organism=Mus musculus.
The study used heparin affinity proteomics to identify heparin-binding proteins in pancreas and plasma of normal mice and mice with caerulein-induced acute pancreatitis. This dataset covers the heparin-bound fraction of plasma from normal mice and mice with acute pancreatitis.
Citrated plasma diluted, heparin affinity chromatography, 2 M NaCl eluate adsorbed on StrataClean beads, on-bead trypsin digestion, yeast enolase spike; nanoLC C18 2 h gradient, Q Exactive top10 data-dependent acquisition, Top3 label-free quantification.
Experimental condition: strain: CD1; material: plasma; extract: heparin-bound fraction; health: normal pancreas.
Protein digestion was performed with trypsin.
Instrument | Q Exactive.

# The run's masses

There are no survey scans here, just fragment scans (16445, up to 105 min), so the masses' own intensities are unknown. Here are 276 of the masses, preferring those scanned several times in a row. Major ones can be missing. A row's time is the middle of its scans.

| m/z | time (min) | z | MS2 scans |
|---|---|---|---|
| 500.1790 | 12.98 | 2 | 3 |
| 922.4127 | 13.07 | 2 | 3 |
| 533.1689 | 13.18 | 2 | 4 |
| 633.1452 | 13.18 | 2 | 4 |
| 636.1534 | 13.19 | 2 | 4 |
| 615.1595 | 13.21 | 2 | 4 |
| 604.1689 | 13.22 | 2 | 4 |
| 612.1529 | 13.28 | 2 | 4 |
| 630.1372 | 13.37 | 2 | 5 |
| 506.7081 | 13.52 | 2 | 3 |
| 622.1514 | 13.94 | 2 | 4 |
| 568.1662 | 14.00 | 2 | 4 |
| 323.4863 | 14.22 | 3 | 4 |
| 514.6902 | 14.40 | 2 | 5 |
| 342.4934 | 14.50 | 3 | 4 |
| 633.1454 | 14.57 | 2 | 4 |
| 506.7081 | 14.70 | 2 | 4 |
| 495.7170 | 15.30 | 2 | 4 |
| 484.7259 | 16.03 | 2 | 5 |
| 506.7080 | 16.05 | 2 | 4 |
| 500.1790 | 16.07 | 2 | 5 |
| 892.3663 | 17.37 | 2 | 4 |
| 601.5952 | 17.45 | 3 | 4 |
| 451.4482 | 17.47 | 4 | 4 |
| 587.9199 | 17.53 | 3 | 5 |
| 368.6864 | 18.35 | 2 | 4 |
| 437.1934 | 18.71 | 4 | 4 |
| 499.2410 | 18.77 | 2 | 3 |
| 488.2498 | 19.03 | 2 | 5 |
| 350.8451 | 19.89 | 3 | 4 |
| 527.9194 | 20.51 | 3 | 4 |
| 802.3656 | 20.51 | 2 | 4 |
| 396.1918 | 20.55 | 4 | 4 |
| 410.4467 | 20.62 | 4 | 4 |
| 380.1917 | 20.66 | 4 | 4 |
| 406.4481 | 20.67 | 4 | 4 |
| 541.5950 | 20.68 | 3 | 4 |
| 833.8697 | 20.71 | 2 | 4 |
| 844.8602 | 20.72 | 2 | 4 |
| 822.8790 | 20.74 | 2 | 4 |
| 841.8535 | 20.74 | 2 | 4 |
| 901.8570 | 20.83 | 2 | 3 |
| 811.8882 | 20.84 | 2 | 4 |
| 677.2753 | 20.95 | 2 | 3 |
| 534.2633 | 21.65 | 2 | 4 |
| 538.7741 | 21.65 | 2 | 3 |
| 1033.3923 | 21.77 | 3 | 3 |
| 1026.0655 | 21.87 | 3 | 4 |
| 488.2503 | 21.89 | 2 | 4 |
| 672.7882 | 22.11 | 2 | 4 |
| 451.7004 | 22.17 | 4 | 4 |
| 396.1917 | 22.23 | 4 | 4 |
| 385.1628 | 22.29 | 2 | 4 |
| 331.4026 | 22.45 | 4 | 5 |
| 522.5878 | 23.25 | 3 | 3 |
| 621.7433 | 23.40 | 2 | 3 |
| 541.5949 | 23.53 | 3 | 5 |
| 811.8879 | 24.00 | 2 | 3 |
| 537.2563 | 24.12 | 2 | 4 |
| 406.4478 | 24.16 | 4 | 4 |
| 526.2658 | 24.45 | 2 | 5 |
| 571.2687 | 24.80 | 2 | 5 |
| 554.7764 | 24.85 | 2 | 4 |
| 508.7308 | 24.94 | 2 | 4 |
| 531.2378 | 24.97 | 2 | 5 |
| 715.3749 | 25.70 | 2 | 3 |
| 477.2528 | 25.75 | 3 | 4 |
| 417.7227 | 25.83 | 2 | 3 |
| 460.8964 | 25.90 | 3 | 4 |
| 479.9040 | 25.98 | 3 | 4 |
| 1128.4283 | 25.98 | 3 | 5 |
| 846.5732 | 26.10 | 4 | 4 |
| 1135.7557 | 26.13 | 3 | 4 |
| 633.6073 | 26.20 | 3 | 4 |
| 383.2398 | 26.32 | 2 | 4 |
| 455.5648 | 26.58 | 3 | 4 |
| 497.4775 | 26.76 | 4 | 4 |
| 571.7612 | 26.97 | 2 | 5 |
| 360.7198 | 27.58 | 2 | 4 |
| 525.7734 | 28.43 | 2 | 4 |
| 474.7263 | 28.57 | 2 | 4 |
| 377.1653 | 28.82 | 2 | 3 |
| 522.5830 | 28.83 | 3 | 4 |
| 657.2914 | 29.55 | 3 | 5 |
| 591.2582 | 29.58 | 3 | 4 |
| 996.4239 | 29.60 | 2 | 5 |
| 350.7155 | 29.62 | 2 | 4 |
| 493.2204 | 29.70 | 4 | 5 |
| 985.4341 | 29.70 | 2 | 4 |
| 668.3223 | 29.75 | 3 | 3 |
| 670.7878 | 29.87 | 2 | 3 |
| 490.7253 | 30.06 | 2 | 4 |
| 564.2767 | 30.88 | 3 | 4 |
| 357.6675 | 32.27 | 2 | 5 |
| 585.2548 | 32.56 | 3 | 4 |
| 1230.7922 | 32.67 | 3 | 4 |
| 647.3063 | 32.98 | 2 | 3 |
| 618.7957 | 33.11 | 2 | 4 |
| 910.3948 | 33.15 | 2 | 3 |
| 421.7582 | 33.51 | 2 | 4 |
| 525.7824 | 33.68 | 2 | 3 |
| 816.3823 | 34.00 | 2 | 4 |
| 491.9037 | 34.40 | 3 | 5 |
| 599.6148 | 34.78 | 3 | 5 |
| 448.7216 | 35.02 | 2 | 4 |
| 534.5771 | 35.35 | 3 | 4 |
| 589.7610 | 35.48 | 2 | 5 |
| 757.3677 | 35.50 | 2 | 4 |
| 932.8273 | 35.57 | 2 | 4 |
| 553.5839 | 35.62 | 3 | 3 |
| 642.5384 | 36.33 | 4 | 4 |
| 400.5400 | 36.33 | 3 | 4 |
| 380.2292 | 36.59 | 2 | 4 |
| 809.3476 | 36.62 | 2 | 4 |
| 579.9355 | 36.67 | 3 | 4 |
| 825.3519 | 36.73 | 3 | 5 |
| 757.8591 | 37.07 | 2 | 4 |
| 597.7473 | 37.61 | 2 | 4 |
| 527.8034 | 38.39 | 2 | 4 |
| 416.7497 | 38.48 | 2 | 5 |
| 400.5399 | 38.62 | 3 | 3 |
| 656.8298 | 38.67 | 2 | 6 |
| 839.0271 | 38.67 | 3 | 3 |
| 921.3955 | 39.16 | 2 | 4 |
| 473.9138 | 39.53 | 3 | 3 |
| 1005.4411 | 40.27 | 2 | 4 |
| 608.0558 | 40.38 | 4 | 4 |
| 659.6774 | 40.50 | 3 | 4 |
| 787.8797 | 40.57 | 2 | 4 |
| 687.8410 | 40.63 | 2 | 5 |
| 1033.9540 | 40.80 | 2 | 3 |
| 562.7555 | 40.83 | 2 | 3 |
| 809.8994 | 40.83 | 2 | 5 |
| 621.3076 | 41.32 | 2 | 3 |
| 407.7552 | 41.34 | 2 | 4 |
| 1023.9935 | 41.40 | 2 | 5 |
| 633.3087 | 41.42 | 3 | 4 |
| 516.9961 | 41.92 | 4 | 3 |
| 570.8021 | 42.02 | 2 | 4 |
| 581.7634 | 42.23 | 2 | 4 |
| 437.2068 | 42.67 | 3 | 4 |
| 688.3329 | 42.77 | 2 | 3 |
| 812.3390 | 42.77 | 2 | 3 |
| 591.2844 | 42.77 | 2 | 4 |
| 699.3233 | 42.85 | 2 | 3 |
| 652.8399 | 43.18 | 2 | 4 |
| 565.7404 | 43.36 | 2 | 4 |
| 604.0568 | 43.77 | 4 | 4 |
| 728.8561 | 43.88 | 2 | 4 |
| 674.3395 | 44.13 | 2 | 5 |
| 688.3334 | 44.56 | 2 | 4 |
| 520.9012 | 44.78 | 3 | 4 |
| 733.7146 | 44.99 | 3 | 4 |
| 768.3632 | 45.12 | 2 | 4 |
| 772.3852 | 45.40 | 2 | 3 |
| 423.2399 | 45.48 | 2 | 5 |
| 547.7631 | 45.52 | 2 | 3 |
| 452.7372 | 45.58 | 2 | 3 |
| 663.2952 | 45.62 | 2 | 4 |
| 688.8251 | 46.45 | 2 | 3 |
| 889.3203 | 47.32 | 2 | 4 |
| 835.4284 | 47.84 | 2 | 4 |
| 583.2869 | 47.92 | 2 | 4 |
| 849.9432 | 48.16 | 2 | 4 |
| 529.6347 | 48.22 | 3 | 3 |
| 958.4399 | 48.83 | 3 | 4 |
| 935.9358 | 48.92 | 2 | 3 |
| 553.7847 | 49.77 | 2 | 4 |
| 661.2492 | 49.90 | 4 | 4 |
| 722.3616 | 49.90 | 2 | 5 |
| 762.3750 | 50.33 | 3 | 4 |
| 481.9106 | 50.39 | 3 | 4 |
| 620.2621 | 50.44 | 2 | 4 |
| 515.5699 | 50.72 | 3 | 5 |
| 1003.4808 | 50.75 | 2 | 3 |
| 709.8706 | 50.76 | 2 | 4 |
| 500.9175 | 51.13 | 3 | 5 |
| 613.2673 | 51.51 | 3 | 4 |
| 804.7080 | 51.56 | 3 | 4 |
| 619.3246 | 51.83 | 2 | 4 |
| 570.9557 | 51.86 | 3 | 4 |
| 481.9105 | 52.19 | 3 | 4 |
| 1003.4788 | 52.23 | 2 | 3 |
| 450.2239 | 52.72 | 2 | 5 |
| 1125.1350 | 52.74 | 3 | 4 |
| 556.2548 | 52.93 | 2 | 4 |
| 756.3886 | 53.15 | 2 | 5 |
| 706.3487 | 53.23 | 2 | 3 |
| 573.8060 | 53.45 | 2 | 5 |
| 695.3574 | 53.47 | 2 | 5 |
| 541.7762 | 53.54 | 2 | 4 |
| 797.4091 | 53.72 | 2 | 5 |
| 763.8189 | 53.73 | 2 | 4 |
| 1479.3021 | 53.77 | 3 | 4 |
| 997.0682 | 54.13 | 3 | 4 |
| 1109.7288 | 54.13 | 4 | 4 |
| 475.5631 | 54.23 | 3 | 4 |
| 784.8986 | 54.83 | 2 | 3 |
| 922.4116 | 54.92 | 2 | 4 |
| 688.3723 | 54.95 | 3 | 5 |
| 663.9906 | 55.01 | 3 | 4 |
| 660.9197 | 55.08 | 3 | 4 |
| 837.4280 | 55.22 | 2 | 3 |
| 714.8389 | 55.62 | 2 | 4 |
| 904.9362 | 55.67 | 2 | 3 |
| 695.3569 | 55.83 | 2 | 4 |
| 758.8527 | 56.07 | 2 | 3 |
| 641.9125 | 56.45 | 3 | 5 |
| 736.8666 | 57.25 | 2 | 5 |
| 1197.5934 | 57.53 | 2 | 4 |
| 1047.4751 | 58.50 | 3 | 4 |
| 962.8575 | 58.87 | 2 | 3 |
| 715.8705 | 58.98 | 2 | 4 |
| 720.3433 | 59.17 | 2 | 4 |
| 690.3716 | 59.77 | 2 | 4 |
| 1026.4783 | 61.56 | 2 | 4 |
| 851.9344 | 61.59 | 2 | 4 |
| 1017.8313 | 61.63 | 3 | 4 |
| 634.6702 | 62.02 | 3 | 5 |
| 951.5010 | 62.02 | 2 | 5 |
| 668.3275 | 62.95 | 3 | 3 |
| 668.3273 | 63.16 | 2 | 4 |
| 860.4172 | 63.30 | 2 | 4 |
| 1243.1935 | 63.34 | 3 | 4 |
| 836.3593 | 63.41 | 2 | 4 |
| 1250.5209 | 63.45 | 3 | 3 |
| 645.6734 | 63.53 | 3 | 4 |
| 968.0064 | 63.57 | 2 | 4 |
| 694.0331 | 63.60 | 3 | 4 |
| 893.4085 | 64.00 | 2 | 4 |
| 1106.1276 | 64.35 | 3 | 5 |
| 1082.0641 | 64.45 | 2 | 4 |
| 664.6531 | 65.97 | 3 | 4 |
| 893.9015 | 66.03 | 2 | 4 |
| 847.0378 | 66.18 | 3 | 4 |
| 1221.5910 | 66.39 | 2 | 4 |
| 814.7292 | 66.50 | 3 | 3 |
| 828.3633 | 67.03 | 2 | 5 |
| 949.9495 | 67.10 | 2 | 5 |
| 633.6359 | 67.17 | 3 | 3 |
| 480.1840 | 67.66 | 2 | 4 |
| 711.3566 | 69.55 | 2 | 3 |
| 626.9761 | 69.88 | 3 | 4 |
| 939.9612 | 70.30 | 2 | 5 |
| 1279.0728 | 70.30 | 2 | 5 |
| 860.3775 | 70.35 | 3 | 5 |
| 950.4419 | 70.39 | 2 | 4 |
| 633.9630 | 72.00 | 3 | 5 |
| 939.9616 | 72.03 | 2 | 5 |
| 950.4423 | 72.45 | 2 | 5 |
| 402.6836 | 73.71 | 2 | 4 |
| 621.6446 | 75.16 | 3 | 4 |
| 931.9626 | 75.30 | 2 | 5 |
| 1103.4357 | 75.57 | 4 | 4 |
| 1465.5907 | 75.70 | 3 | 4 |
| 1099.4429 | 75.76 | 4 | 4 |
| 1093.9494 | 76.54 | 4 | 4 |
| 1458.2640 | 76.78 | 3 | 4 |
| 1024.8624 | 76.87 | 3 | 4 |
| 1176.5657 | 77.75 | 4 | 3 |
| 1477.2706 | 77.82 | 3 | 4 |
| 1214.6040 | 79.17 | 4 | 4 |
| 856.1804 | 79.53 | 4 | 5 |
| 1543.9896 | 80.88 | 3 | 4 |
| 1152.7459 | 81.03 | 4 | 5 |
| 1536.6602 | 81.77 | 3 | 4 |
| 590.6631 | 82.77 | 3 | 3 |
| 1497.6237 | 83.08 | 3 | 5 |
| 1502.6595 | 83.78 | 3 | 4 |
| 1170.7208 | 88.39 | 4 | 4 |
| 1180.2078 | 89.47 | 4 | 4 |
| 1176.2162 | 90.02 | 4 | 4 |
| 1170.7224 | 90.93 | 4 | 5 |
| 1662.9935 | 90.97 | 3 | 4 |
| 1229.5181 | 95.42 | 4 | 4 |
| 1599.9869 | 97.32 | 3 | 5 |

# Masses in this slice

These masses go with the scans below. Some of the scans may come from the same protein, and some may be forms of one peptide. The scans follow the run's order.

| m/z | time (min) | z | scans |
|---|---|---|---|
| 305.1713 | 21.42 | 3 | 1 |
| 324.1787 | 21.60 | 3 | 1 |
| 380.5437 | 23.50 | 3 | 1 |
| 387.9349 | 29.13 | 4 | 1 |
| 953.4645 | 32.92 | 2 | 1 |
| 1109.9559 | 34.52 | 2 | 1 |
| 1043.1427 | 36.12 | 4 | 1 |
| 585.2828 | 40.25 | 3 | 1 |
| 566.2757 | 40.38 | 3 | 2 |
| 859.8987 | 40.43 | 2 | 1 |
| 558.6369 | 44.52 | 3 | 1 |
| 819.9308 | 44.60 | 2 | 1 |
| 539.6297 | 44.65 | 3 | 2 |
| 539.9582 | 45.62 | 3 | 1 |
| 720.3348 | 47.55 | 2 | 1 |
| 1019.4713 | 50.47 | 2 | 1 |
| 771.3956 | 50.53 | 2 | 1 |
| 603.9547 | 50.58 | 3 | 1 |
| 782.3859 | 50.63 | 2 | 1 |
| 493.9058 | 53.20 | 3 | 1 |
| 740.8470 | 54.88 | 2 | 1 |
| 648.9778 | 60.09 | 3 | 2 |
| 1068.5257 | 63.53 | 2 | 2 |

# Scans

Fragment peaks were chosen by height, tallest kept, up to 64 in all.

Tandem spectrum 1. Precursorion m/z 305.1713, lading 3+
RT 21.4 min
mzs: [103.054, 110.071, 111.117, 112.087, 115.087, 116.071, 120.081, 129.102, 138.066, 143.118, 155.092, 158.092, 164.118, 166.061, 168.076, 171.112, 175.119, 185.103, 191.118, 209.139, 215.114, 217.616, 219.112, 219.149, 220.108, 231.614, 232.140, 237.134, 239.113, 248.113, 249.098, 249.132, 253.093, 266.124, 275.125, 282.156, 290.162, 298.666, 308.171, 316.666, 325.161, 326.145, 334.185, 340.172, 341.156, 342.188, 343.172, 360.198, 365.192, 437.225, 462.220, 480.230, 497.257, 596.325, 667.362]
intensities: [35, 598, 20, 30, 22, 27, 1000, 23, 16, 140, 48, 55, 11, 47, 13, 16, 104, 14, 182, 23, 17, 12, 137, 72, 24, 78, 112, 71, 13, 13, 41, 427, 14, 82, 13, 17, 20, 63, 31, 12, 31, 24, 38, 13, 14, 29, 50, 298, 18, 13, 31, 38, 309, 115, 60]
Peaks accounted for: imm H = 110.071 | imm R-NH3 = 112.087 | imm F = 120.081 | internal-AV-CO = 143.118 | y1-NH3 = 158.092 | internal-AV = 171.112 | y1 = 175.119 | internal-FA-CO = 191.118 | internal-VH-CO = 209.139 | y2-NH3 = 215.114 | internal-FA = 219.112 | a2 = 219.149 | y2 = 232.140 | internal-VH = 237.134 | y4 2+ = 249.132 | internal-HQ = 266.124 | y5 2+ = 298.666 | internal-AVH = 308.171 | y6 2+ = 334.185 | y3-H2O = 342.188 | y3-NH3 = 343.172 | y3 = 360.198 | internal-VHQ = 365.192 | y4-NH3 = 480.230 | y4 = 497.257 | y5 = 596.325 | y6 = 667.362
Assignment: VFAVHQGR
Probability correct: 99%
Protein: Fibronectin (Fn1, P11276)

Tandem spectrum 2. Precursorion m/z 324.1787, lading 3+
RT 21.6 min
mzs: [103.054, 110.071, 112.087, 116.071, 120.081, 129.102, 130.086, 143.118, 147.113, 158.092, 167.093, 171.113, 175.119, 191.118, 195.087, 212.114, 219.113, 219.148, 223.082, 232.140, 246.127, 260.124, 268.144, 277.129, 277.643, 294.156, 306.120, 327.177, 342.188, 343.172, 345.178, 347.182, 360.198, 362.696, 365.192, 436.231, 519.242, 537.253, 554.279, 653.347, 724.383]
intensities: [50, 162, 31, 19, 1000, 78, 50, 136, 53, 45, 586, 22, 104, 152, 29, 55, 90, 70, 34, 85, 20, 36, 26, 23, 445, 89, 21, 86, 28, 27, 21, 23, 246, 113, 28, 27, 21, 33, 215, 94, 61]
Against scan 1, the neutral mass is about 57.02 Da heavier. Shared peaks include that scan's y1, y2 and y3. Shifted by that mass, divided by the ion's charge: that scan's y4 to 554.279, y4 2+ to 277.643, y5 to 653.347, y5 2+ to 327.177, y6 to 724.383.
Peaks accounted for: imm H = 110.071 | imm R-NH3 = 112.087 | imm F = 120.081 | internal-AV-CO = 143.118 | y1-NH3 = 158.092 | internal-AV = 171.113 | y1 = 175.119 | internal-FA-CO = 191.118 | internal-FA = 219.113 | a2 = 219.148 | y2 = 232.140 | y4 2+ = 277.643 | internal-VH(+57.02) = 294.156 | y5 2+ = 327.177 | y3-H2O = 342.188 | y3-NH3 = 343.172 | y3 = 360.198 | y6 2+ = 362.696 | internal-AVH(+57.02) = 365.192 | y7 2+ = 436.231 | y4-NH3 = 537.253 | y4 = 554.279 | y5 = 653.347 | y6 = 724.383
Assignment: VFAVH(+57.02)QGR
Probability correct: 90%
Protein: Fibronectin (Fn1, P11276)

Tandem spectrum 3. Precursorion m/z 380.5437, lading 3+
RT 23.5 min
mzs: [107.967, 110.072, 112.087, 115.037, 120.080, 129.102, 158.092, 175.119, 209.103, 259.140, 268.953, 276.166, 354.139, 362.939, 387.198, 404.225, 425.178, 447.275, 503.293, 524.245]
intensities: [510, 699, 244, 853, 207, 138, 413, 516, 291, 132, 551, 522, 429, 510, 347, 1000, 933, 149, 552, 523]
Peaks accounted for: imm H = 110.072 | imm R-NH3 = 112.087 | y1-NH3 = 158.092 | y1 = 175.119 | internal-HA = 209.103 | y2-NH3 = 259.140 | y2 = 276.166 | b3 = 354.139 | y3-NH3 = 387.198 | y3 = 404.225 | b4 = 425.178 | y4 = 503.293 | b5 = 524.245
Assignment: TDHAVLVQTR
Probability correct: 99%
Protein: Fibronectin (Fn1, P11276)

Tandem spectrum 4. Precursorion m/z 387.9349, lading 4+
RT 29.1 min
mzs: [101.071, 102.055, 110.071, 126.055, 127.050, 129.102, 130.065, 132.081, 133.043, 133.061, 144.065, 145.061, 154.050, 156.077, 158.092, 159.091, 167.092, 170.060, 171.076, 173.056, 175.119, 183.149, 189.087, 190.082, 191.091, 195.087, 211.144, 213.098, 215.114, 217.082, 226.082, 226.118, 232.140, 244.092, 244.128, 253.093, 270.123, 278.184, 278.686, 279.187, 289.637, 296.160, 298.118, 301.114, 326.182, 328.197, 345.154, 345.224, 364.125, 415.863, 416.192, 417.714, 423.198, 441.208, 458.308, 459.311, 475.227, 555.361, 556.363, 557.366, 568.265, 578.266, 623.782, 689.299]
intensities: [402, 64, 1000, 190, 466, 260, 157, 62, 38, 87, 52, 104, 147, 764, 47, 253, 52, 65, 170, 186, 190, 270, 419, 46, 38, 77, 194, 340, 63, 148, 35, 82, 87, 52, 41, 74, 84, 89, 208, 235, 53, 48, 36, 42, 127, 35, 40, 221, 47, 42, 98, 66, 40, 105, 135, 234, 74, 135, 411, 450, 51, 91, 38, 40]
Peaks accounted for: imm Q = 101.071 | imm H = 110.071 | y1 = 156.077 | imm W = 159.091 | y2-H2O = 195.087 | y2 = 213.098 | y5 2+ = 289.637 | internal-GDQ = 301.114 | y3 = 326.182 | y6-NH3 2+ = 345.154 | y7 2+ = 417.714 | y4-H2O = 423.198 | y4 = 441.208 | y8 2+ = 475.227 | y9 2+ = 568.265 | y5 = 578.266 | y10-NH3 2+ = 623.782 | y6-NH3 = 689.299
Assignment: IGDQWDKQHDLGH
Probability correct: 99%
Protein: Fibronectin (Fn1, P11276)

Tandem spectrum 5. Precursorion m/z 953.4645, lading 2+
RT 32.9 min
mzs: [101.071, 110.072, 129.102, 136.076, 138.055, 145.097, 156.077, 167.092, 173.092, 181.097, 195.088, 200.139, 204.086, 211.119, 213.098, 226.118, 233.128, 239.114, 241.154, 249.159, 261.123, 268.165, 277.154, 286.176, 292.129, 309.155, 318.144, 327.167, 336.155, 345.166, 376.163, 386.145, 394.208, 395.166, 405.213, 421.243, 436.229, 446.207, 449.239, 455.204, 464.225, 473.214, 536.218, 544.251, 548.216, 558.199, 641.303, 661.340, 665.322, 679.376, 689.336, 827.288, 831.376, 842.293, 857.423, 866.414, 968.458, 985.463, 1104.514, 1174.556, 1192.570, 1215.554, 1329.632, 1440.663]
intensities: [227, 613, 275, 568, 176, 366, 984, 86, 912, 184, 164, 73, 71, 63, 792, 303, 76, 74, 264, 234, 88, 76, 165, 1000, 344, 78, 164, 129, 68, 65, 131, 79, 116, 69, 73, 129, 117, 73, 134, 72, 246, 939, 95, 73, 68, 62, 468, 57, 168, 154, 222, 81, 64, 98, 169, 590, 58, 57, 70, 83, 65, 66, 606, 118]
Peaks accounted for: imm Q = 101.071 | imm H = 110.072 | imm Y = 136.076 | a2 = 145.097 | y1 = 156.077 | b2 = 173.092 | y2-H2O = 195.088 | internal-TH-CO = 211.119 | y2 = 213.098 | internal-QP = 226.118 | internal-PY-CO = 233.128 | internal-TH = 239.114 | internal-IY-CO = 249.159 | internal-PY = 261.123 | b3-H2O = 268.165 | internal-IY = 277.154 | b3 = 286.176 | internal-YQ = 292.129 | internal-PQT-H2O = 309.155 | internal-PYG = 318.144 | internal-PQT = 327.167 | y3 = 376.163 | internal-PQPA = 394.208 | internal-IYQ = 405.213 | a4 = 421.243 | b4 = 449.239 | y4-H2O = 455.204 | internal-PQTH = 464.225 | y4 = 473.214 | y5 = 544.251 | y6 = 641.303 | y12 2+ = 665.322 | internal-PQTHPQ = 689.336 | y8 = 866.414 | y10 = 1104.514 | y11-NH3 = 1215.554 | y12 = 1329.632 | y13-NH3 = 1440.663
Assignment: TAIYQPQTHPQPAPYGH
Probability correct: 99%
Protein: Fibronectin (Fn1, P11276)

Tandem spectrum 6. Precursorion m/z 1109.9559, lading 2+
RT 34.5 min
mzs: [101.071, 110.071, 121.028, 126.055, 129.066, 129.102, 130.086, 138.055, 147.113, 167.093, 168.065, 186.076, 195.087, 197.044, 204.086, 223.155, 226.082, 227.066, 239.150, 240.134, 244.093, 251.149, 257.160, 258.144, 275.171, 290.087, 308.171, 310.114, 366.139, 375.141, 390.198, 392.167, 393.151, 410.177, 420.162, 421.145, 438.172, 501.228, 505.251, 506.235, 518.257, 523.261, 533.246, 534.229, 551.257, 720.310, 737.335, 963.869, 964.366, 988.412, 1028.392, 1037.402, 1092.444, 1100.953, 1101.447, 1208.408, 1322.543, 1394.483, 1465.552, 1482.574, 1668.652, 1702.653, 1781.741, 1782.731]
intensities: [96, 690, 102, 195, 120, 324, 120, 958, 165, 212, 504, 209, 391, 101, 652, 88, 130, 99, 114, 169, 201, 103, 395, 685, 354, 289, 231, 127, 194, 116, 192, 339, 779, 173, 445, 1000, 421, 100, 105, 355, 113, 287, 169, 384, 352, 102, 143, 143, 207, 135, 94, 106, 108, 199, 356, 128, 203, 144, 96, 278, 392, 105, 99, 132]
Peaks accounted for: a1 = 101.071 | imm H = 110.071 | y1-H2O = 129.102 | y1-NH3 = 130.086 | y1 = 147.113 | internal-GH-CO = 167.093 | internal-GH = 195.087 | internal-HL-CO = 223.155 | b2-H2O = 226.082 | b2-NH3 = 227.066 | b2 = 244.093 | internal-HL = 251.149 | y2-H2O = 257.160 | y2-NH3 = 258.144 | y2 = 275.171 | internal-GHL = 308.171 | internal-DGH = 310.114 | y3 = 390.198 | a4 = 410.177 | b4-H2O = 420.162 | b4-NH3 = 421.145 | b4 = 438.172 | y4-NH3 = 501.228 | y4 = 518.257 | a5 = 523.261 | b5-H2O = 533.246 | b5-NH3 = 534.229 | b5 = 551.257 | b6-NH3 = 720.310 | b6 = 737.335 | b16-H2O 2+ = 963.869 | b16-NH3 2+ = 964.366 | y16 2+ = 988.412 | b17-NH3 2+ = 1028.392 | p-H2O 2+ = 1100.953 | p-NH3 2+ = 1101.447 | y11 = 1322.543 | y12-NH3 = 1465.552 | y12 = 1482.574 | y13 = 1668.652 | y14 = 1781.741 | y14 M+1 = 1782.731
Assignment: QDGHLWC(+57.02)STTSNYEQDQK with a sodium ion in place of a proton (+21.982 Da) (unlocalised)
Probability correct: 90%
Protein: Fibronectin (Fn1, P11276)

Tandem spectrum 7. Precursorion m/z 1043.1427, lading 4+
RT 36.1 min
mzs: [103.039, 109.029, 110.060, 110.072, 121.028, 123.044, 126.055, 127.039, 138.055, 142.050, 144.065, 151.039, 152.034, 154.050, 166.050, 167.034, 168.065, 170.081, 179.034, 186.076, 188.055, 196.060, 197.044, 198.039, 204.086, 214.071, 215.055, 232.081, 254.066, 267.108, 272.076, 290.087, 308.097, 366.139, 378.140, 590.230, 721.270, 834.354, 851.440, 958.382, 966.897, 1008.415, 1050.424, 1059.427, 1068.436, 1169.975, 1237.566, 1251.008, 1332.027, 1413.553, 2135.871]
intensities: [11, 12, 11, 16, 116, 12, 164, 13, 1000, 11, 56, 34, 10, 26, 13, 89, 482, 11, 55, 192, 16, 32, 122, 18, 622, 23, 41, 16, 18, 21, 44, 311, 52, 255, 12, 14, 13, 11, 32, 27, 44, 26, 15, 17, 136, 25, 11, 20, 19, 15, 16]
Peaks accounted for: imm H = 110.072 | oxonium HexNAc fragment = 138.055 | oxonium HexNAc fragment = 144.065 | oxonium HexNAc-2H2O = 168.065 | oxonium HexNAc-H2O = 186.076 | oxonium HexNAc = 204.086 | b2 = 267.108 | oxonium NeuGc-H2O = 290.087 | oxonium NeuGc = 308.097 | oxonium HexHexNAc = 366.139 | b3-H2O = 378.140 | b5 = 590.230 | b6 = 721.270 | b7 = 834.354 | Y0 2+ = 966.897 | Y1 2+ = 1068.436 | Y2 2+ = 1169.975 | Y3 2+ = 1251.008 | Y4 2+ = 1332.027 | Y1 = 2135.871
Assignment: HEEGHMLN(+2236.76)C(+57.02)TC(+57.02)FGQGR
Probability correct: 90%
Protein: Fibronectin (Fn1, P11276)

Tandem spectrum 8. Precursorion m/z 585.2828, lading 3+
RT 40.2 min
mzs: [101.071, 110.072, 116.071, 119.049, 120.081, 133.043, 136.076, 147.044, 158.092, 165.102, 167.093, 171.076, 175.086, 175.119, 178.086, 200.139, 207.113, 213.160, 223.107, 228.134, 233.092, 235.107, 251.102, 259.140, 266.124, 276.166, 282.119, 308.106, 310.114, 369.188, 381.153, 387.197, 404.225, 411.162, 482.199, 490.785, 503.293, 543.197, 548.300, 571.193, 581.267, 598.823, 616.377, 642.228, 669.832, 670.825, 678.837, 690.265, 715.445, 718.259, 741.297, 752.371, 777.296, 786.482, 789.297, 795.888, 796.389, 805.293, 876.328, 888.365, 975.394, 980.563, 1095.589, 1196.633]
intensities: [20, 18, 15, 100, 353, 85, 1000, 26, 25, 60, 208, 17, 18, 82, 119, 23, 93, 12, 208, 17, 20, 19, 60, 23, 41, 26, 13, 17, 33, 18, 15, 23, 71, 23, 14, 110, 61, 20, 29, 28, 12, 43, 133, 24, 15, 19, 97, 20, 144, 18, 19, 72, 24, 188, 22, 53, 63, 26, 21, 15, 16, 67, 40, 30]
Against scan 3, this peptide measures about 614.22 Da heavier. Shared peaks include scan 3's y1, y2, y3 and y4.
Peaks accounted for: imm Q = 101.071 | imm H = 110.072 | imm F = 120.081 | imm C(cam) = 133.043 | imm Y = 136.076 | y1-NH3 = 158.092 | y1 = 175.119 | internal-VQ-CO = 200.139 | internal-SF-CO = 207.113 | internal-VL = 213.160 | a2 = 223.107 | internal-VQ = 228.134 | b2-H2O = 233.092 | internal-SF = 235.107 | b2 = 251.102 | y2-NH3 = 259.140 | internal-H(+57.02)A = 266.124 | y2 = 276.166 | internal-DH(+57.02)-CO = 282.119 | internal-FC(+57.02) = 308.106 | internal-DH(+57.02) = 310.114 | internal-DH(+57.02)A = 381.153 | y3-NH3 = 387.197 | y3 = 404.225 | internal-TDH(+57.02) = 411.162 | internal-TDH(+57.02)A = 482.199 | y8 2+ = 490.785 | y4 = 503.293 | y9 2+ = 548.300 | internal-C(+57.02)TDH(+57.02) = 571.193 | y10 2+ = 598.823 | y5 = 616.377 | y11-H2O 2+ = 669.832 | y11 2+ = 678.837 | y6 = 715.445 | y12 2+ = 752.371 | y7 = 786.482 | y13 2+ = 795.888 | y13 2+ M+1 = 796.389 | y8 = 980.563 | y9 = 1095.589 | y10 = 1196.633
Assignment: YSFC(+57.02)TDH(+57.02)AVLVQTR
Probability correct: 90%
Protein: Fibronectin (Fn1, P11276)

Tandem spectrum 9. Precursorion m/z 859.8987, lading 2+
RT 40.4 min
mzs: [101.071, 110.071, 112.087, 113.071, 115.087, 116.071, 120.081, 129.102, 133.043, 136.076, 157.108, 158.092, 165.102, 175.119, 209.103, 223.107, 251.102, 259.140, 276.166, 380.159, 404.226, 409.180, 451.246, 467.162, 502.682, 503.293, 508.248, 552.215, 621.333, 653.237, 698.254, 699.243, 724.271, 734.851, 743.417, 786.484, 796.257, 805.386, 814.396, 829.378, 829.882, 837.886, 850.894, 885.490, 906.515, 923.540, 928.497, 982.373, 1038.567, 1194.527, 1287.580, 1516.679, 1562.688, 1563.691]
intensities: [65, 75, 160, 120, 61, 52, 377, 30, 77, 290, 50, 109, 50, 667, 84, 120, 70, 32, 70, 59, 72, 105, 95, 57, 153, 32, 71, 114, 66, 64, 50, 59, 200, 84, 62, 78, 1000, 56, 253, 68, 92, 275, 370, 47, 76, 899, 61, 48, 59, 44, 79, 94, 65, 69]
Against scan 8, this peptide measures about 35.04 Da lighter. Recurring here: scan 8's b2, y1, y2, y3, y4 and y7. Moved by the same mass, divided by the ion's charge: scan 8's y12 2+ to 734.851.
Peaks accounted for: imm Q = 101.071 | imm H = 110.071 | imm R-NH3 = 112.087 | imm F = 120.081 | imm C(cam) = 133.043 | imm Y = 136.076 | y1-H2O = 157.108 | y1-NH3 = 158.092 | y1 = 175.119 | internal-HA = 209.103 | a2 = 223.107 | b2 = 251.102 | y2-NH3 = 259.140 | y2 = 276.166 | b3-H2O = 380.159 | y3 = 404.226 | b7 2+ = 467.162 | b8 2+ = 502.682 | y4 = 503.293 | b9 2+ = 552.215 | y12 2+ = 734.851 | y7 = 786.484 | b6 = 796.257 | p-H2O 2+ = 850.894 | y8-NH3 = 906.515 | y8 = 923.540
Assignment: YSFC(+57.02)TDHAVLVQTR plus a sodium ion in place of a proton (+21.982 Da), site not determined
Probability correct: 90%
Protein: Fibronectin (Fn1, P11276)

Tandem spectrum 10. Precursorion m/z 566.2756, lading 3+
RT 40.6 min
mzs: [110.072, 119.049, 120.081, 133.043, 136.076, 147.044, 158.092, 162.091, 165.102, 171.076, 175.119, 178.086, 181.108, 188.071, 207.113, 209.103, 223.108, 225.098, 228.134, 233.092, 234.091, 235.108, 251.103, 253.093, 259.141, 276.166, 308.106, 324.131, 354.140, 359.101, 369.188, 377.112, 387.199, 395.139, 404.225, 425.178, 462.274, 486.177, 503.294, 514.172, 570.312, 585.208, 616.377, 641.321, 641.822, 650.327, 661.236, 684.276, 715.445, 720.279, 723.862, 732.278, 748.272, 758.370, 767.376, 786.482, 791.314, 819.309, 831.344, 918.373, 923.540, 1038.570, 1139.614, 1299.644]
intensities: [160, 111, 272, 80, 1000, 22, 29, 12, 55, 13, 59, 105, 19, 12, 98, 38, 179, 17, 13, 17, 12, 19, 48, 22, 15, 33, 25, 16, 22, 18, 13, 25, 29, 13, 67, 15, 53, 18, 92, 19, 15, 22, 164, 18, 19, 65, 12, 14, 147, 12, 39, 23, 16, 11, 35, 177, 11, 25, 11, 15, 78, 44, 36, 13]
Against scan 8, the neutral mass is about 57.02 Da lighter. Shared peaks include that scan's b2, y1, y2, y3, y4, y5, y6 and y7. Moved by the same mass, divided by the ion's charge: that scan's y8 to 923.540, y8 2+ to 462.274, y9 to 1038.570, y10 to 1139.614, y10 2+ to 570.312.
Peaks accounted for: imm H = 110.072 | imm F = 120.081 | imm C(cam) = 133.043 | imm Y = 136.076 | y1-NH3 = 158.092 | y1 = 175.119 | internal-HA-CO = 181.108 | internal-SF-CO = 207.113 | internal-HA = 209.103 | a2 = 223.108 | internal-DH-CO = 225.098 | internal-VQ = 228.134 | b2-H2O = 233.092 | internal-SF = 235.108 | b2 = 251.103 | internal-DH = 253.093 | y2-NH3 = 259.141 | y2 = 276.166 | internal-FC(+57.02) = 308.106 | internal-DHA = 324.131 | internal-TDH = 354.140 | internal-C(+57.02)TD-H2O = 359.101 | internal-C(+57.02)TD = 377.112 | y3-NH3 = 387.199 | internal-SFC(+57.02) = 395.139 | y3 = 404.225 | internal-TDHA = 425.178 | y8 2+ = 462.274 | y4 = 503.294 | internal-C(+57.02)TDH = 514.172 | y10 2+ = 570.312 | y5 = 616.377 | y11-H2O 2+ = 641.321 | y11-H2O 2+ M+1 = 641.822 | y11 2+ = 650.327 | y6 = 715.445 | y12 2+ = 723.862 | y13-H2O 2+ = 758.370 | y13 2+ = 767.376 | y7 = 786.482 | y8 = 923.540 | y9 = 1038.570 | y10 = 1139.614 | y11 = 1299.644
Assignment: YSFC(+57.02)TDHAVLVQTR
Probability correct: 99%
Protein: Fibronectin (Fn1, P11276)

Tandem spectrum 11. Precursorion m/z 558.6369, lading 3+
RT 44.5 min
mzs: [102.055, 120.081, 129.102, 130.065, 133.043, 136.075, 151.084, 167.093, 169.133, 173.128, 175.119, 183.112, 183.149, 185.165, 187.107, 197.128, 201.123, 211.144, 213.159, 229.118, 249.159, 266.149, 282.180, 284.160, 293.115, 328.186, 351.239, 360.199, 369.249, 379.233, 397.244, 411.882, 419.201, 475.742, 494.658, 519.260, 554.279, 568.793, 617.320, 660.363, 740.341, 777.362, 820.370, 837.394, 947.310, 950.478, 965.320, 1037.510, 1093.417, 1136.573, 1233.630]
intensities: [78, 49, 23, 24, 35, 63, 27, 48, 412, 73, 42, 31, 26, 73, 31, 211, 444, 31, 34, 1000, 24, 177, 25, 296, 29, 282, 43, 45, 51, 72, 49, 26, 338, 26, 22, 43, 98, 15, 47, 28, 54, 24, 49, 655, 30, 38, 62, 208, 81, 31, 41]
Peaks accounted for: imm E = 102.055 | internal-PV-CO = 169.133 | y1 = 175.119 | internal-LP-CO = 183.149 | internal-VL-CO = 185.165 | internal-VS = 187.107 | internal-PV = 197.128 | a2 = 201.123 | internal-LP = 211.144 | internal-VL = 213.159 | b2 = 229.118 | internal-PVS-H2O = 266.149 | internal-PVS = 284.160 | b3 = 328.186 | y3 = 360.199 | internal-LPVS = 397.244 | y7 2+ = 419.201 | y8 2+ = 475.742 | y9 2+ = 519.260 | y4 = 554.279 | y10 2+ = 568.793 | y11 2+ = 617.320 | y6 = 740.341 | y7-NH3 = 820.370 | y7 = 837.394 | y8 = 950.478 | y9 = 1037.510 | y10 = 1136.573 | y11 = 1233.630
Assignment: VEVLPVSLPGEH(+57.02)GQR
Probability correct: 75%
Not ruled out: something unlisted, 25%
Protein: Fibronectin (Fn1, P11276), if the peptide is right

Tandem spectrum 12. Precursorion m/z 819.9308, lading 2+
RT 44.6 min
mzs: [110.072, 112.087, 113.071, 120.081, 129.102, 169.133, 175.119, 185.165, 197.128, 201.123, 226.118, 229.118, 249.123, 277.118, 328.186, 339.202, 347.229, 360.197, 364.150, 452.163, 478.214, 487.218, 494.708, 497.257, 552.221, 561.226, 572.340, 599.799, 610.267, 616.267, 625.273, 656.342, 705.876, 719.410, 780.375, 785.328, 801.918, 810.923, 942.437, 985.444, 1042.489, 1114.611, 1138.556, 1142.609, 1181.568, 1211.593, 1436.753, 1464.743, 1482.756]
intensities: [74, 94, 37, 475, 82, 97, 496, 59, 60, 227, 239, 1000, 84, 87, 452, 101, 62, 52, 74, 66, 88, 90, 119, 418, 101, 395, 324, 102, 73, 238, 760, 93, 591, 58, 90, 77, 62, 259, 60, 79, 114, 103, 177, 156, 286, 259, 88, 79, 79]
Peaks accounted for: imm H = 110.072 | imm R-NH3 = 112.087 | internal-PV-CO = 169.133 | y1 = 175.119 | internal-PV = 197.128 | a2 = 201.123 | b2 = 229.118 | b3 = 328.186 | y3 = 360.197 | y4 = 497.257 | y11 2+ = 599.799 | y12 2+ = 656.342 | y13 2+ = 705.876 | y7-NH3 = 785.328 | p-H2O 2+ = 810.923 | y9-NH3 = 985.444 | a11 = 1114.611 | b11 = 1142.609 | y11-NH3 = 1181.568 | a14 = 1436.753 | b14 = 1464.743
Assignment: VEVLPVSLPGEHGQR, carrying a sodium ion in place of a proton (+21.982 Da) at an undetermined site
Probability correct: 40%
Not ruled out: something unlisted, 60%
Protein: Fibronectin (Fn1, P11276), if the peptide is right

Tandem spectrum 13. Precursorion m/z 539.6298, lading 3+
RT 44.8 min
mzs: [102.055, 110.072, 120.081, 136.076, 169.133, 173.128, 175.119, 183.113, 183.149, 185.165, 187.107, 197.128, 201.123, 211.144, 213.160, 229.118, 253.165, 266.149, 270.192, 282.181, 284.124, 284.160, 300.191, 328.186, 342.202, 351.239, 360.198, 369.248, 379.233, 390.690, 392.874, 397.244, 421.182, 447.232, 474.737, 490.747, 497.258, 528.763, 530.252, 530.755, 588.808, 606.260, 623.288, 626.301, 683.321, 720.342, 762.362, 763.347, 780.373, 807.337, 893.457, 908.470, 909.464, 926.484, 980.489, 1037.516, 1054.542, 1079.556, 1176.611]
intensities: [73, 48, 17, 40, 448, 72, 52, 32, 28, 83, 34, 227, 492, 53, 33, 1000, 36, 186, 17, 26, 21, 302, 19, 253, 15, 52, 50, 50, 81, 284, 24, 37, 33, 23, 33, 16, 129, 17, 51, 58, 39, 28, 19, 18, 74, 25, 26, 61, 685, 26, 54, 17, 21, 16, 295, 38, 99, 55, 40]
Peaks accounted for: imm E = 102.055 | imm H = 110.072 | internal-PV-CO = 169.133 | y1 = 175.119 | internal-LP-CO = 183.149 | internal-VL-CO = 185.165 | internal-VS = 187.107 | internal-PV = 197.128 | a2 = 201.123 | internal-LP = 211.144 | internal-VL = 213.160 | b2 = 229.118 | internal-PVS-H2O = 266.149 | internal-PGE = 284.124 | internal-PVS = 284.160 | a3 = 300.191 | b3 = 328.186 | internal-EVL = 342.202 | y3 = 360.198 | y7 2+ = 390.690 | internal-LPVS = 397.244 | internal-PGEH = 421.182 | y8 2+ = 447.232 | y9 2+ = 490.747 | y4 = 497.258 | y11 2+ = 588.808 | internal-PGEHGQ = 606.260 | y5 = 626.301 | y6 = 683.321 | y7-H2O = 762.362 | y7-NH3 = 763.347 | y7 = 780.373 | y8 = 893.457 | y9 = 980.489 | y10 = 1079.556 | y11 = 1176.611
Assignment: VEVLPVSLPGEHGQR
Probability correct: 99%
Protein: Fibronectin (Fn1, P11276)

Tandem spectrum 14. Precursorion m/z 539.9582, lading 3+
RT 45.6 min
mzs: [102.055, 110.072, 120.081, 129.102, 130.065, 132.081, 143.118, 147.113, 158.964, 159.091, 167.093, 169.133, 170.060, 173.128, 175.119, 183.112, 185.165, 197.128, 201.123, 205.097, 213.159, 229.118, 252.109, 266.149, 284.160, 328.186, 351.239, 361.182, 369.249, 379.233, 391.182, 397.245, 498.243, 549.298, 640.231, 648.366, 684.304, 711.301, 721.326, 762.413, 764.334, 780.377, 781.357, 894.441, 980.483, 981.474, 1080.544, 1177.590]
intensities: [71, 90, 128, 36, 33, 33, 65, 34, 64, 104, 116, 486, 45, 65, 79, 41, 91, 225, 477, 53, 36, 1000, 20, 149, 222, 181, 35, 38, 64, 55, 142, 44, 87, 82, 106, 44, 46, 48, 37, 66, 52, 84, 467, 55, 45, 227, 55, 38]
Against scan 13, the neutral mass is about 0.99 Da heavier. Shared peaks include that scan's b2, b3 and y1. Shifted by that mass, divided by the ion's charge: scan 13's y3 to 361.182, y4 to 498.243, y6 to 684.304, y7 to 781.357, y7 2+ to 391.182.
Peaks accounted for: imm E = 102.055 | imm H = 110.072 | internal-PV-CO = 169.133 | y1 = 175.119 | internal-VL-CO = 185.165 | internal-PV = 197.128 | a2 = 201.123 | internal-VL = 213.159 | b2 = 229.118 | internal-PVS-H2O = 266.149 | internal-PVS = 284.160 | b3 = 328.186 | y3 = 361.182 | y7 2+ = 391.182 | internal-LPVS = 397.245 | y4 = 498.243 | y6 = 684.304 | y7-NH3 = 764.334 | y7 = 781.357 | y8 = 894.441 | y9 = 981.474 | y10 = 1080.544 | y11 = 1177.590
Assignment: VEVLPVSLPGEHGQ(+0.98)R
Probability correct: 95%
Protein: Fibronectin (Fn1, P11276)

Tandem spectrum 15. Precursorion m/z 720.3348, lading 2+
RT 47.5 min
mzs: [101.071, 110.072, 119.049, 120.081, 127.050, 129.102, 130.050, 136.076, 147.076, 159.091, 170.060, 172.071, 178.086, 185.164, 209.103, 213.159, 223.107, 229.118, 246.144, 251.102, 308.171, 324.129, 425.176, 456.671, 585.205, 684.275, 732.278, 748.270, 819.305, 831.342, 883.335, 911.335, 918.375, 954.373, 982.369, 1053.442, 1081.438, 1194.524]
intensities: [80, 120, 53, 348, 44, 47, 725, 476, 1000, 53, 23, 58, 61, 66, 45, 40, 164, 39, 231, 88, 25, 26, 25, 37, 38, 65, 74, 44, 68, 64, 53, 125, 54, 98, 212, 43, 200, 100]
Compared with scan 10, this peptide measures about 257.15 Da lighter. The peaks in common include scan 10's b2. Moved by the same mass: that scan's y3 to 147.076 (y1 here), y4 to 246.144 (y2 here).
Peaks accounted for: imm Q = 101.071 | imm H = 110.072 | imm F = 120.081 | y1-NH3 = 130.050 | imm Y = 136.076 | y1 = 147.076 | internal-VL-CO = 185.164 | internal-HA = 209.103 | internal-VL = 213.159 | a2 = 223.107 | y2-NH3 = 229.118 | y2 = 246.144 | b2 = 251.102 | internal-HAV = 308.171 | internal-DHA = 324.129 | internal-TDHA = 425.176 | a7 = 883.335 | b7 = 911.335 | a8 = 954.373 | b8 = 982.369 | a9 = 1053.442 | b9 = 1081.438 | b10 = 1194.524
Assignment: YSFC(+57.02)TDHAVLVQ
Probability correct: 99%
Protein: Fibronectin (Fn1, P11276)

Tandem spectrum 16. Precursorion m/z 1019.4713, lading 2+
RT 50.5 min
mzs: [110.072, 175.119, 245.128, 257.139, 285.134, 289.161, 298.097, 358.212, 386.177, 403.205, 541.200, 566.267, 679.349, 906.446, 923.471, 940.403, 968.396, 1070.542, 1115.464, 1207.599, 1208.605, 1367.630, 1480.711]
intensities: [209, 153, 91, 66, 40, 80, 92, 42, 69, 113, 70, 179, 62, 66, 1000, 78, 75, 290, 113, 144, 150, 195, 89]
Peaks accounted for: imm H = 110.072 | y1 = 175.119 | internal-FP = 245.128 | internal-HF-CO = 257.139 | internal-HF = 285.134 | y2 = 289.161 | internal-C(+57.02)H = 298.097 | internal-PFL = 358.212 | y3-NH3 = 386.177 | y3 = 403.205 | b7-NH3 = 541.200 | y4 = 566.267 | y5 = 679.349 | y7-NH3 = 906.446 | y7 = 923.471 | a10 = 940.403 | b10 = 968.396 | y8 = 1070.542 | b11 = 1115.464 | y9 = 1207.599 | y9 M+1 = 1208.605 | y10 = 1367.630 | y11 = 1480.711
Assignment: GGNSNGALC(+57.02)HFPFLYNNR
Probability correct: 99%
Protein: Fibronectin (Fn1, P11276)

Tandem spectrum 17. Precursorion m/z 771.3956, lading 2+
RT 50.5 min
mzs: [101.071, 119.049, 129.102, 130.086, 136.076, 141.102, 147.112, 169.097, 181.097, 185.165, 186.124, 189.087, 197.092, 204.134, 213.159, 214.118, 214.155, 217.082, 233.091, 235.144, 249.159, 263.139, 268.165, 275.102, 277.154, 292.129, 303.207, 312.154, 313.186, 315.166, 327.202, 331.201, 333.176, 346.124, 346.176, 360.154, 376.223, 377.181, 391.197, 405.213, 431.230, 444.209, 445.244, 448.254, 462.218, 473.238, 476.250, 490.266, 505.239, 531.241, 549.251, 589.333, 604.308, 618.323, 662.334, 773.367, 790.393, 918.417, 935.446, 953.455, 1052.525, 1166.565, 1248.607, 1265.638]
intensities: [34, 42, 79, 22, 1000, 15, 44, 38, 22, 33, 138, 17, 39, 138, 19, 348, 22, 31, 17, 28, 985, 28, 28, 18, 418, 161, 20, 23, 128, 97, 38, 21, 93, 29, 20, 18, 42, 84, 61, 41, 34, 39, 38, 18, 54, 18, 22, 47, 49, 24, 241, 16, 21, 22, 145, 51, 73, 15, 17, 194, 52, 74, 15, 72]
Peaks accounted for: imm Q = 101.071 | y1-H2O = 129.102 | y1-NH3 = 130.086 | imm Y = 136.076 | y1 = 147.112 | internal-IV-CO = 185.165 | y2-H2O = 186.124 | internal-SE-CO = 189.087 | y2 = 204.134 | internal-IV = 213.159 | internal-VN = 214.118 | internal-SE = 217.082 | internal-VY-CO = 235.144 | a2 = 249.159 | internal-VY = 263.139 | b2 = 277.154 | internal-YQ = 292.129 | internal-VNV = 313.186 | y3-H2O = 315.166 | internal-IVN = 327.202 | y3 = 333.176 | internal-SEE = 346.124 | b3 = 376.223 | internal-NVY = 377.181 | internal-VYQ = 391.197 | internal-YQI = 405.213 | y4-H2O = 444.209 | y4 = 462.218 | b4-NH3 = 473.238 | internal-VNVY = 476.250 | b4 = 490.266 | internal-NVYQ = 505.239 | y5-H2O = 531.241 | y5 = 549.251 | b5 = 589.333 | y6 = 662.334 | y7-NH3 = 773.367 | y7 = 790.393 | y8-H2O = 935.446 | y8 = 953.455 | y9 = 1052.525 | y10 = 1166.565 | y11-NH3 = 1248.607 | y11 = 1265.638
Assignment: YIVNVYQISEEGK
Probability correct: 99%
Protein: Fibronectin (Fn1, P11276)

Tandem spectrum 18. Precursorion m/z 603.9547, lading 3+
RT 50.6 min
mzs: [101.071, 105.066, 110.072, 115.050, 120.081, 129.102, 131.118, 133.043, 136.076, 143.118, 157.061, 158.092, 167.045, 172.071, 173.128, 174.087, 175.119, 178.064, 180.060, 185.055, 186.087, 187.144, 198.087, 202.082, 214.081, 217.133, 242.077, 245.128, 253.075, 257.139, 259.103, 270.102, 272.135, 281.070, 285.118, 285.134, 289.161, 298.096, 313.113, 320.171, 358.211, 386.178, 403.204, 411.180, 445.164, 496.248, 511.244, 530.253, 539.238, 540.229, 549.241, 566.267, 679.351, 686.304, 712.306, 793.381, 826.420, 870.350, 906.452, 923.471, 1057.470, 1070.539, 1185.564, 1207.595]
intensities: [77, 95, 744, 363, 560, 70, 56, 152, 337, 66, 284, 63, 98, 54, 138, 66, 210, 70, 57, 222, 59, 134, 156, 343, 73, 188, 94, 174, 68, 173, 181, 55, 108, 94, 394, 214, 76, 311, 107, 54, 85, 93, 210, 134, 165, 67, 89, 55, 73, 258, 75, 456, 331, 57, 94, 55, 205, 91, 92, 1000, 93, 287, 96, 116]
Compared with scan 16, this peptide measures about 228.09 Da lighter. Shared peaks include scan 16's y1, y2, y3, y4, y5, y7, y8 and y9.
Peaks accounted for: imm H = 110.072 | imm F = 120.081 | imm C(cam) = 133.043 | imm Y = 136.076 | y1-NH3 = 158.092 | internal-NG = 172.071 | a2 = 174.087 | y1 = 175.119 | b2-NH3 = 185.055 | b2 = 202.082 | internal-FP-CO = 217.133 | b3-NH3 = 242.077 | internal-FP = 245.128 | internal-HF-CO = 257.139 | b3 = 259.103 | internal-C(+57.02)H-CO = 270.102 | y2-NH3 = 272.135 | internal-HF = 285.134 | y2 = 289.161 | internal-C(+57.02)H = 298.096 | b4-NH3 = 313.113 | internal-PFL = 358.211 | y3-NH3 = 386.178 | y3 = 403.204 | internal-LC(+57.02)H = 411.180 | internal-C(+57.02)HF = 445.164 | y4-NH3 = 549.241 | y4 = 566.267 | y5 = 679.351 | y6 = 826.420 | b8-NH3 = 870.350 | y7-NH3 = 906.452 | y7 = 923.471 | y8 = 1070.539 | y9 = 1207.595
Assignment: SNGALC(+57.02)HFPFLYNNR
Probability correct: 99%
Protein: Fibronectin (Fn1, P11276)

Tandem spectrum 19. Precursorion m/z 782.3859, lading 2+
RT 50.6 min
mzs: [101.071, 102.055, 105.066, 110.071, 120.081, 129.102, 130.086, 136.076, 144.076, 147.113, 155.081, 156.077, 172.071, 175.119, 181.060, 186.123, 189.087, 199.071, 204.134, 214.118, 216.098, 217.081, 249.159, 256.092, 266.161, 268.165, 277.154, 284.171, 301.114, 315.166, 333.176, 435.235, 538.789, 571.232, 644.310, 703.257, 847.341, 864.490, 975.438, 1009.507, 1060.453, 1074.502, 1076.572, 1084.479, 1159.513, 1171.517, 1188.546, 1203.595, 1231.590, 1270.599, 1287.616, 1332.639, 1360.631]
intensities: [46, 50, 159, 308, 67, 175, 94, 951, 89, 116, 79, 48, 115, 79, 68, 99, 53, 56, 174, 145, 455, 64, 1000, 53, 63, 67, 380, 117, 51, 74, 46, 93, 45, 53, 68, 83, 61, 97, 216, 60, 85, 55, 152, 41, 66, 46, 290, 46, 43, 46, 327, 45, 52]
Against scan 17, this peptide measures about 21.98 Da heavier. Shared peaks include that scan's b2, y1, y2 and y3. Moved by the same mass: scan 17's y5 to 571.232, y8 to 975.438, y9 to 1074.502, y10 to 1188.546, y11 to 1287.616.
Peaks accounted for: imm Q = 101.071 | imm E = 102.055 | y1-H2O = 129.102 | y1-NH3 = 130.086 | imm Y = 136.076 | y1 = 147.113 | y2-H2O = 186.123 | y2 = 204.134 | internal-VN = 214.118 | a2 = 249.159 | b2 = 277.154 | y3-H2O = 315.166 | y3 = 333.176 | y5 = 571.232 | y11 2+ = 644.310 | y8 = 975.438 | y9 = 1074.502 | y10-NH3 = 1171.517 | y10 = 1188.546 | a10 = 1203.595 | b10 = 1231.590 | y11-NH3 = 1270.599 | y11 = 1287.616 | a11 = 1332.639 | b11 = 1360.631
Assignment: YIVNVYQISEEGK and a sodium ion in place of a proton (+21.982 Da), position not fixed by the fragments
Probability correct: 90%
Protein: Fibronectin (Fn1, P11276)

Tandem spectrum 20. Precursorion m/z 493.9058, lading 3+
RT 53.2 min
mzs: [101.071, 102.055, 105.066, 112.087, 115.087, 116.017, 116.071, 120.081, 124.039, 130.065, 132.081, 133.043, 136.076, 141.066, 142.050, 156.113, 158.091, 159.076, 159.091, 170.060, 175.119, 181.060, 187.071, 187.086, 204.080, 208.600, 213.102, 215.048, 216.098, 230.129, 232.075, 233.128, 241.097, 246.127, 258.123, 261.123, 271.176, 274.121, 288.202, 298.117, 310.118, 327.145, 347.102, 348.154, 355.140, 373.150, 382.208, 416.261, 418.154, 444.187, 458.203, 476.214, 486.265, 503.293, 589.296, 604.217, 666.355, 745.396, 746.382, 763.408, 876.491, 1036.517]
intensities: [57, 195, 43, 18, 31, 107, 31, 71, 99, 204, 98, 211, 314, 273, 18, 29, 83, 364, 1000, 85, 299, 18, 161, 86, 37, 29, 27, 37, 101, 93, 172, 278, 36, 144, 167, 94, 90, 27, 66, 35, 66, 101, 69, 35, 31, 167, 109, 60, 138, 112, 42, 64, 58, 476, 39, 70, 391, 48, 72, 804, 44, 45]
Peaks accounted for: imm Q = 101.071 | imm E = 102.055 | imm R-NH3 = 112.087 | imm C(cam) = 133.043 | imm Y = 136.076 | y1-NH3 = 158.091 | a2 = 159.076 | imm W = 159.091 | y1 = 175.119 | b2 = 187.071 | internal-AC(+57.02)-CO = 204.080 | internal-SQ = 216.098 | internal-WA-CO = 230.129 | internal-AC(+57.02) = 232.075 | internal-PY-CO = 233.128 | internal-C(+57.02)I-CO = 246.127 | internal-WA = 258.123 | internal-PY = 261.123 | y2-NH3 = 271.176 | internal-C(+57.02)I = 274.121 | y2 = 288.202 | internal-PYS = 348.154 | b3-H2O = 355.140 | b3 = 373.150 | y6 2+ = 382.208 | y3 = 416.261 | internal-WAC(+57.02) = 418.154 | b4 = 444.187 | internal-PYSQ = 476.214 | y4-NH3 = 486.265 | y4 = 503.293 | internal-PYSQL = 589.296 | b5 = 604.217 | y5 = 666.355 | y6-H2O = 745.396 | y6-NH3 = 746.382 | y6 = 763.408 | y7 = 876.491 | y8 = 1036.517
Assignment: GEWAC(+57.02)IPYSQLR
Probability correct: 99%
Protein: Fibronectin (Fn1, P11276)

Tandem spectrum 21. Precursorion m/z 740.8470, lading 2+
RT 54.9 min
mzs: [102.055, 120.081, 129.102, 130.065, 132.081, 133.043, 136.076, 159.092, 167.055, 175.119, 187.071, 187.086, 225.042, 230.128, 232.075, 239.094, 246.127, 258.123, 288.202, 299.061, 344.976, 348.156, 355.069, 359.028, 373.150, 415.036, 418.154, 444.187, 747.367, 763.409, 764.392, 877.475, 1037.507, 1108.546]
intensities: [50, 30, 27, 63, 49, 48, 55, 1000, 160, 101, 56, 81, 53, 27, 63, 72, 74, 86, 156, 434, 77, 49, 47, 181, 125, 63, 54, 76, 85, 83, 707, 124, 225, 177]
Relative to scan 20, this peptide measures about 0.98 Da heavier. Shared peaks include that scan's b2, b3, b4, y1 and y2. Moved by the same mass: that scan's y6 to 764.392, y7 to 877.475, y8 to 1037.507.
Peaks accounted for: imm E = 102.055 | imm C(cam) = 133.043 | imm Y = 136.076 | imm W = 159.092 | y1 = 175.119 | b2 = 187.071 | internal-WA-CO = 230.128 | internal-AC(+57.02) = 232.075 | internal-WA = 258.123 | y2 = 288.202 | internal-PYS = 348.156 | b3 = 373.150 | internal-WAC(+57.02) = 418.154 | b4 = 444.187 | y6-NH3 = 747.367 | y6 = 764.392 | y7 = 877.475 | y8 = 1037.507 | y9 = 1108.546
Assignment: GEWAC(+57.02)IPYSQ(+0.98)LR
Probability correct: 95%
Protein: Fibronectin (Fn1, P11276)

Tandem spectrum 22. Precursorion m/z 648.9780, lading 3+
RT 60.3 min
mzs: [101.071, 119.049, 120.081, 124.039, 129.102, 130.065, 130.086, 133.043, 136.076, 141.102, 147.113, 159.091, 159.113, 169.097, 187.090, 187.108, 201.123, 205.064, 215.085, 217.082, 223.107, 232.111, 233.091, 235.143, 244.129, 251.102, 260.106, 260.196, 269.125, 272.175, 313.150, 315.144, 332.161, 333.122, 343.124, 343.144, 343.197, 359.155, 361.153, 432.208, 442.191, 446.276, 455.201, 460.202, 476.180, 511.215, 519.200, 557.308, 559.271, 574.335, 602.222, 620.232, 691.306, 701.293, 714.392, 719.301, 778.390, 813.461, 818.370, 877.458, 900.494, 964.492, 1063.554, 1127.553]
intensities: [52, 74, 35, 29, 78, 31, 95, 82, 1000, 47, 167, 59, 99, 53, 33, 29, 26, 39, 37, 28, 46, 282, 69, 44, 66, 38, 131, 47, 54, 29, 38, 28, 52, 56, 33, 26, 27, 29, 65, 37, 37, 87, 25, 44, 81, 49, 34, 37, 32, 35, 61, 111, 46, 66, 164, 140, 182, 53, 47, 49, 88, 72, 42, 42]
Peaks accounted for: imm Q = 101.071 | y1-H2O = 129.102 | y1-NH3 = 130.086 | a1 = 133.043 | imm Y = 136.076 | y1 = 147.113 | imm W = 159.091 | internal-SV-CO = 159.113 | internal-SV-H2O = 169.097 | internal-SV = 187.108 | internal-VT = 201.123 | internal-GM(+15.99) = 205.064 | internal-TD = 217.082 | internal-YS-CO = 223.107 | a2 = 232.111 | internal-YS-H2O = 233.091 | internal-SGV = 244.129 | internal-YS = 251.102 | b2 = 260.106 | y2 = 260.196 | internal-QW = 315.144 | internal-GM(+15.99)Q = 333.122 | b3-H2O = 343.144 | internal-SGVV = 343.197 | internal-DSGV = 359.155 | b3 = 361.153 | y3 = 446.276 | b4 = 476.180 | internal-GM(+15.99)QW = 519.200 | y4-NH3 = 557.308 | y4 = 574.335 | b6-H2O = 602.222 | b6 = 620.232 | a7 = 691.306 | b7-H2O = 701.293 | y6-CH4SO = 714.392 | b7 = 719.301 | y6 = 778.390 | y7-CH4SO = 813.461 | b8 = 818.370 | y7 = 877.458 | y8-CH4SO = 900.494 | y8 = 964.492 | y9-CH4SO = 1063.554 | y9 = 1127.553
Assignment: C(+57.02)VTDSGVVYSVGM(+15.99)QWLK
Probability correct: 99%
Protein: Fibronectin (Fn1, P11276)

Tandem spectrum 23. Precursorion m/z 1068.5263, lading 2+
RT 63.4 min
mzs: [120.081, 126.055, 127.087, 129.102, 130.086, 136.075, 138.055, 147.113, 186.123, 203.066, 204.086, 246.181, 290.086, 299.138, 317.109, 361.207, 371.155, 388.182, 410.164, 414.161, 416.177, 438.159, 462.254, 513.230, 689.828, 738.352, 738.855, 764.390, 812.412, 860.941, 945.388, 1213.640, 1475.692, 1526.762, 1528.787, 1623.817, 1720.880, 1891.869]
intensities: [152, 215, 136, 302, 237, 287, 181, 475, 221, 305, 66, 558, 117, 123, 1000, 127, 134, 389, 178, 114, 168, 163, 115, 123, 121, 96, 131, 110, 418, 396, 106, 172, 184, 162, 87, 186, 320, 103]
Peaks accounted for: imm F = 120.081 | y1-H2O = 129.102 | y1-NH3 = 130.086 | y1 = 147.113 | b2 = 203.066 | y2 = 246.181 | b3 = 317.109 | y3 = 361.207 | a4 = 388.182 | b4 = 416.177 | y4 = 462.254 | b5 = 513.230 | y14 2+ = 812.412 | y15 2+ = 860.941 | y10 = 1213.640 | y13 = 1526.762 | y14 = 1623.817 | y15 = 1720.880
Assignment: SDNVPPPTDLQFVELTDVK and a sodium ion in place of a proton (+21.982 Da), position not fixed by the fragments
Probability correct: 90%
Protein: Fibronectin (Fn1, P11276)

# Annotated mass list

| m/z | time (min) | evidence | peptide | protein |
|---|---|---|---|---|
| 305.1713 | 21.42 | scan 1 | VFAVHQGR | Fn1 |
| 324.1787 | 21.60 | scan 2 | VFAVH(+57.02)QGR | Fn1 |
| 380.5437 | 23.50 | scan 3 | TDHAVLVQTR | Fn1 |
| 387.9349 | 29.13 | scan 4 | IGDQWDKQHDLGH | Fn1 |
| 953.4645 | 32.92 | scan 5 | TAIYQPQTHPQPAPYGH | Fn1 |
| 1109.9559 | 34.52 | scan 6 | QDGHLWC(+57.02)STTSNYEQDQK, carrying a sodium ion in place of a proton (+21.982 Da) at an undetermined site | Fn1 |
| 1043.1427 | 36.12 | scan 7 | HEEGHMLN(+2236.76)C(+57.02)TC(+57.02)FGQGR | Fn1 |
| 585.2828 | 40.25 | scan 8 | YSFC(+57.02)TDH(+57.02)AVLVQTR | Fn1 |
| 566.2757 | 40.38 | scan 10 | YSFC(+57.02)TDHAVLVQTR | Fn1 |
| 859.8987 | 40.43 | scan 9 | YSFC(+57.02)TDHAVLVQTR + a sodium ion in place of a proton (+21.982 Da) (site open) | Fn1 |
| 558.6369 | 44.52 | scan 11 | VEVLPVSLPGEH(+57.02)GQR (uncertain) | Fn1, if the peptide is right |
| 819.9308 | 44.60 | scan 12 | VEVLPVSLPGEHGQR + a sodium ion in place of a proton (+21.982 Da) (site open) (only a guess) | Fn1, if the peptide is right |
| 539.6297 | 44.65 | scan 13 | VEVLPVSLPGEHGQR | Fn1 |
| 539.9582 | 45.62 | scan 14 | VEVLPVSLPGEHGQ(+0.98)R | Fn1 |
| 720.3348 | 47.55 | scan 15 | YSFC(+57.02)TDHAVLVQ | Fn1 |
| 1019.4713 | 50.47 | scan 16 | GGNSNGALC(+57.02)HFPFLYNNR | Fn1 |
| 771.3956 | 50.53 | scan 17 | YIVNVYQISEEGK | Fn1 |
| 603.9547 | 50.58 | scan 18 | SNGALC(+57.02)HFPFLYNNR | Fn1 |
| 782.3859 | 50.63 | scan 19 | YIVNVYQISEEGK with a sodium ion in place of a proton (+21.982 Da); the site is not settled | Fn1 |
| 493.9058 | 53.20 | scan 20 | GEWAC(+57.02)IPYSQLR | Fn1 |
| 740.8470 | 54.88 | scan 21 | GEWAC(+57.02)IPYSQ(+0.98)LR | Fn1 |
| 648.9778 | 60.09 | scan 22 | C(+57.02)VTDSGVVYSVGM(+15.99)QWLK | Fn1 |
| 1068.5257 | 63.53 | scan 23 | SDNVPPPTDLQFVELTDVK and a sodium ion in place of a proton (+21.982 Da), position not fixed by the fragments | Fn1 |

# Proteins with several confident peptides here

- Scans 1, 2, 3, 4, 5, 6, 7, 8, 9, 10, 13, 14, 15, 16, 17, 18, 19, 20, 21, 22 and 23: 15 peptides of Fibronectin (Fn1, P11276). These scans cover residues 291-324, 380-429, 480-492, 504-515, 535-550, 785-797, 903-921, 938-952 and 976-983 of its 2477 residues. Scans 11 and 12 may belong here too.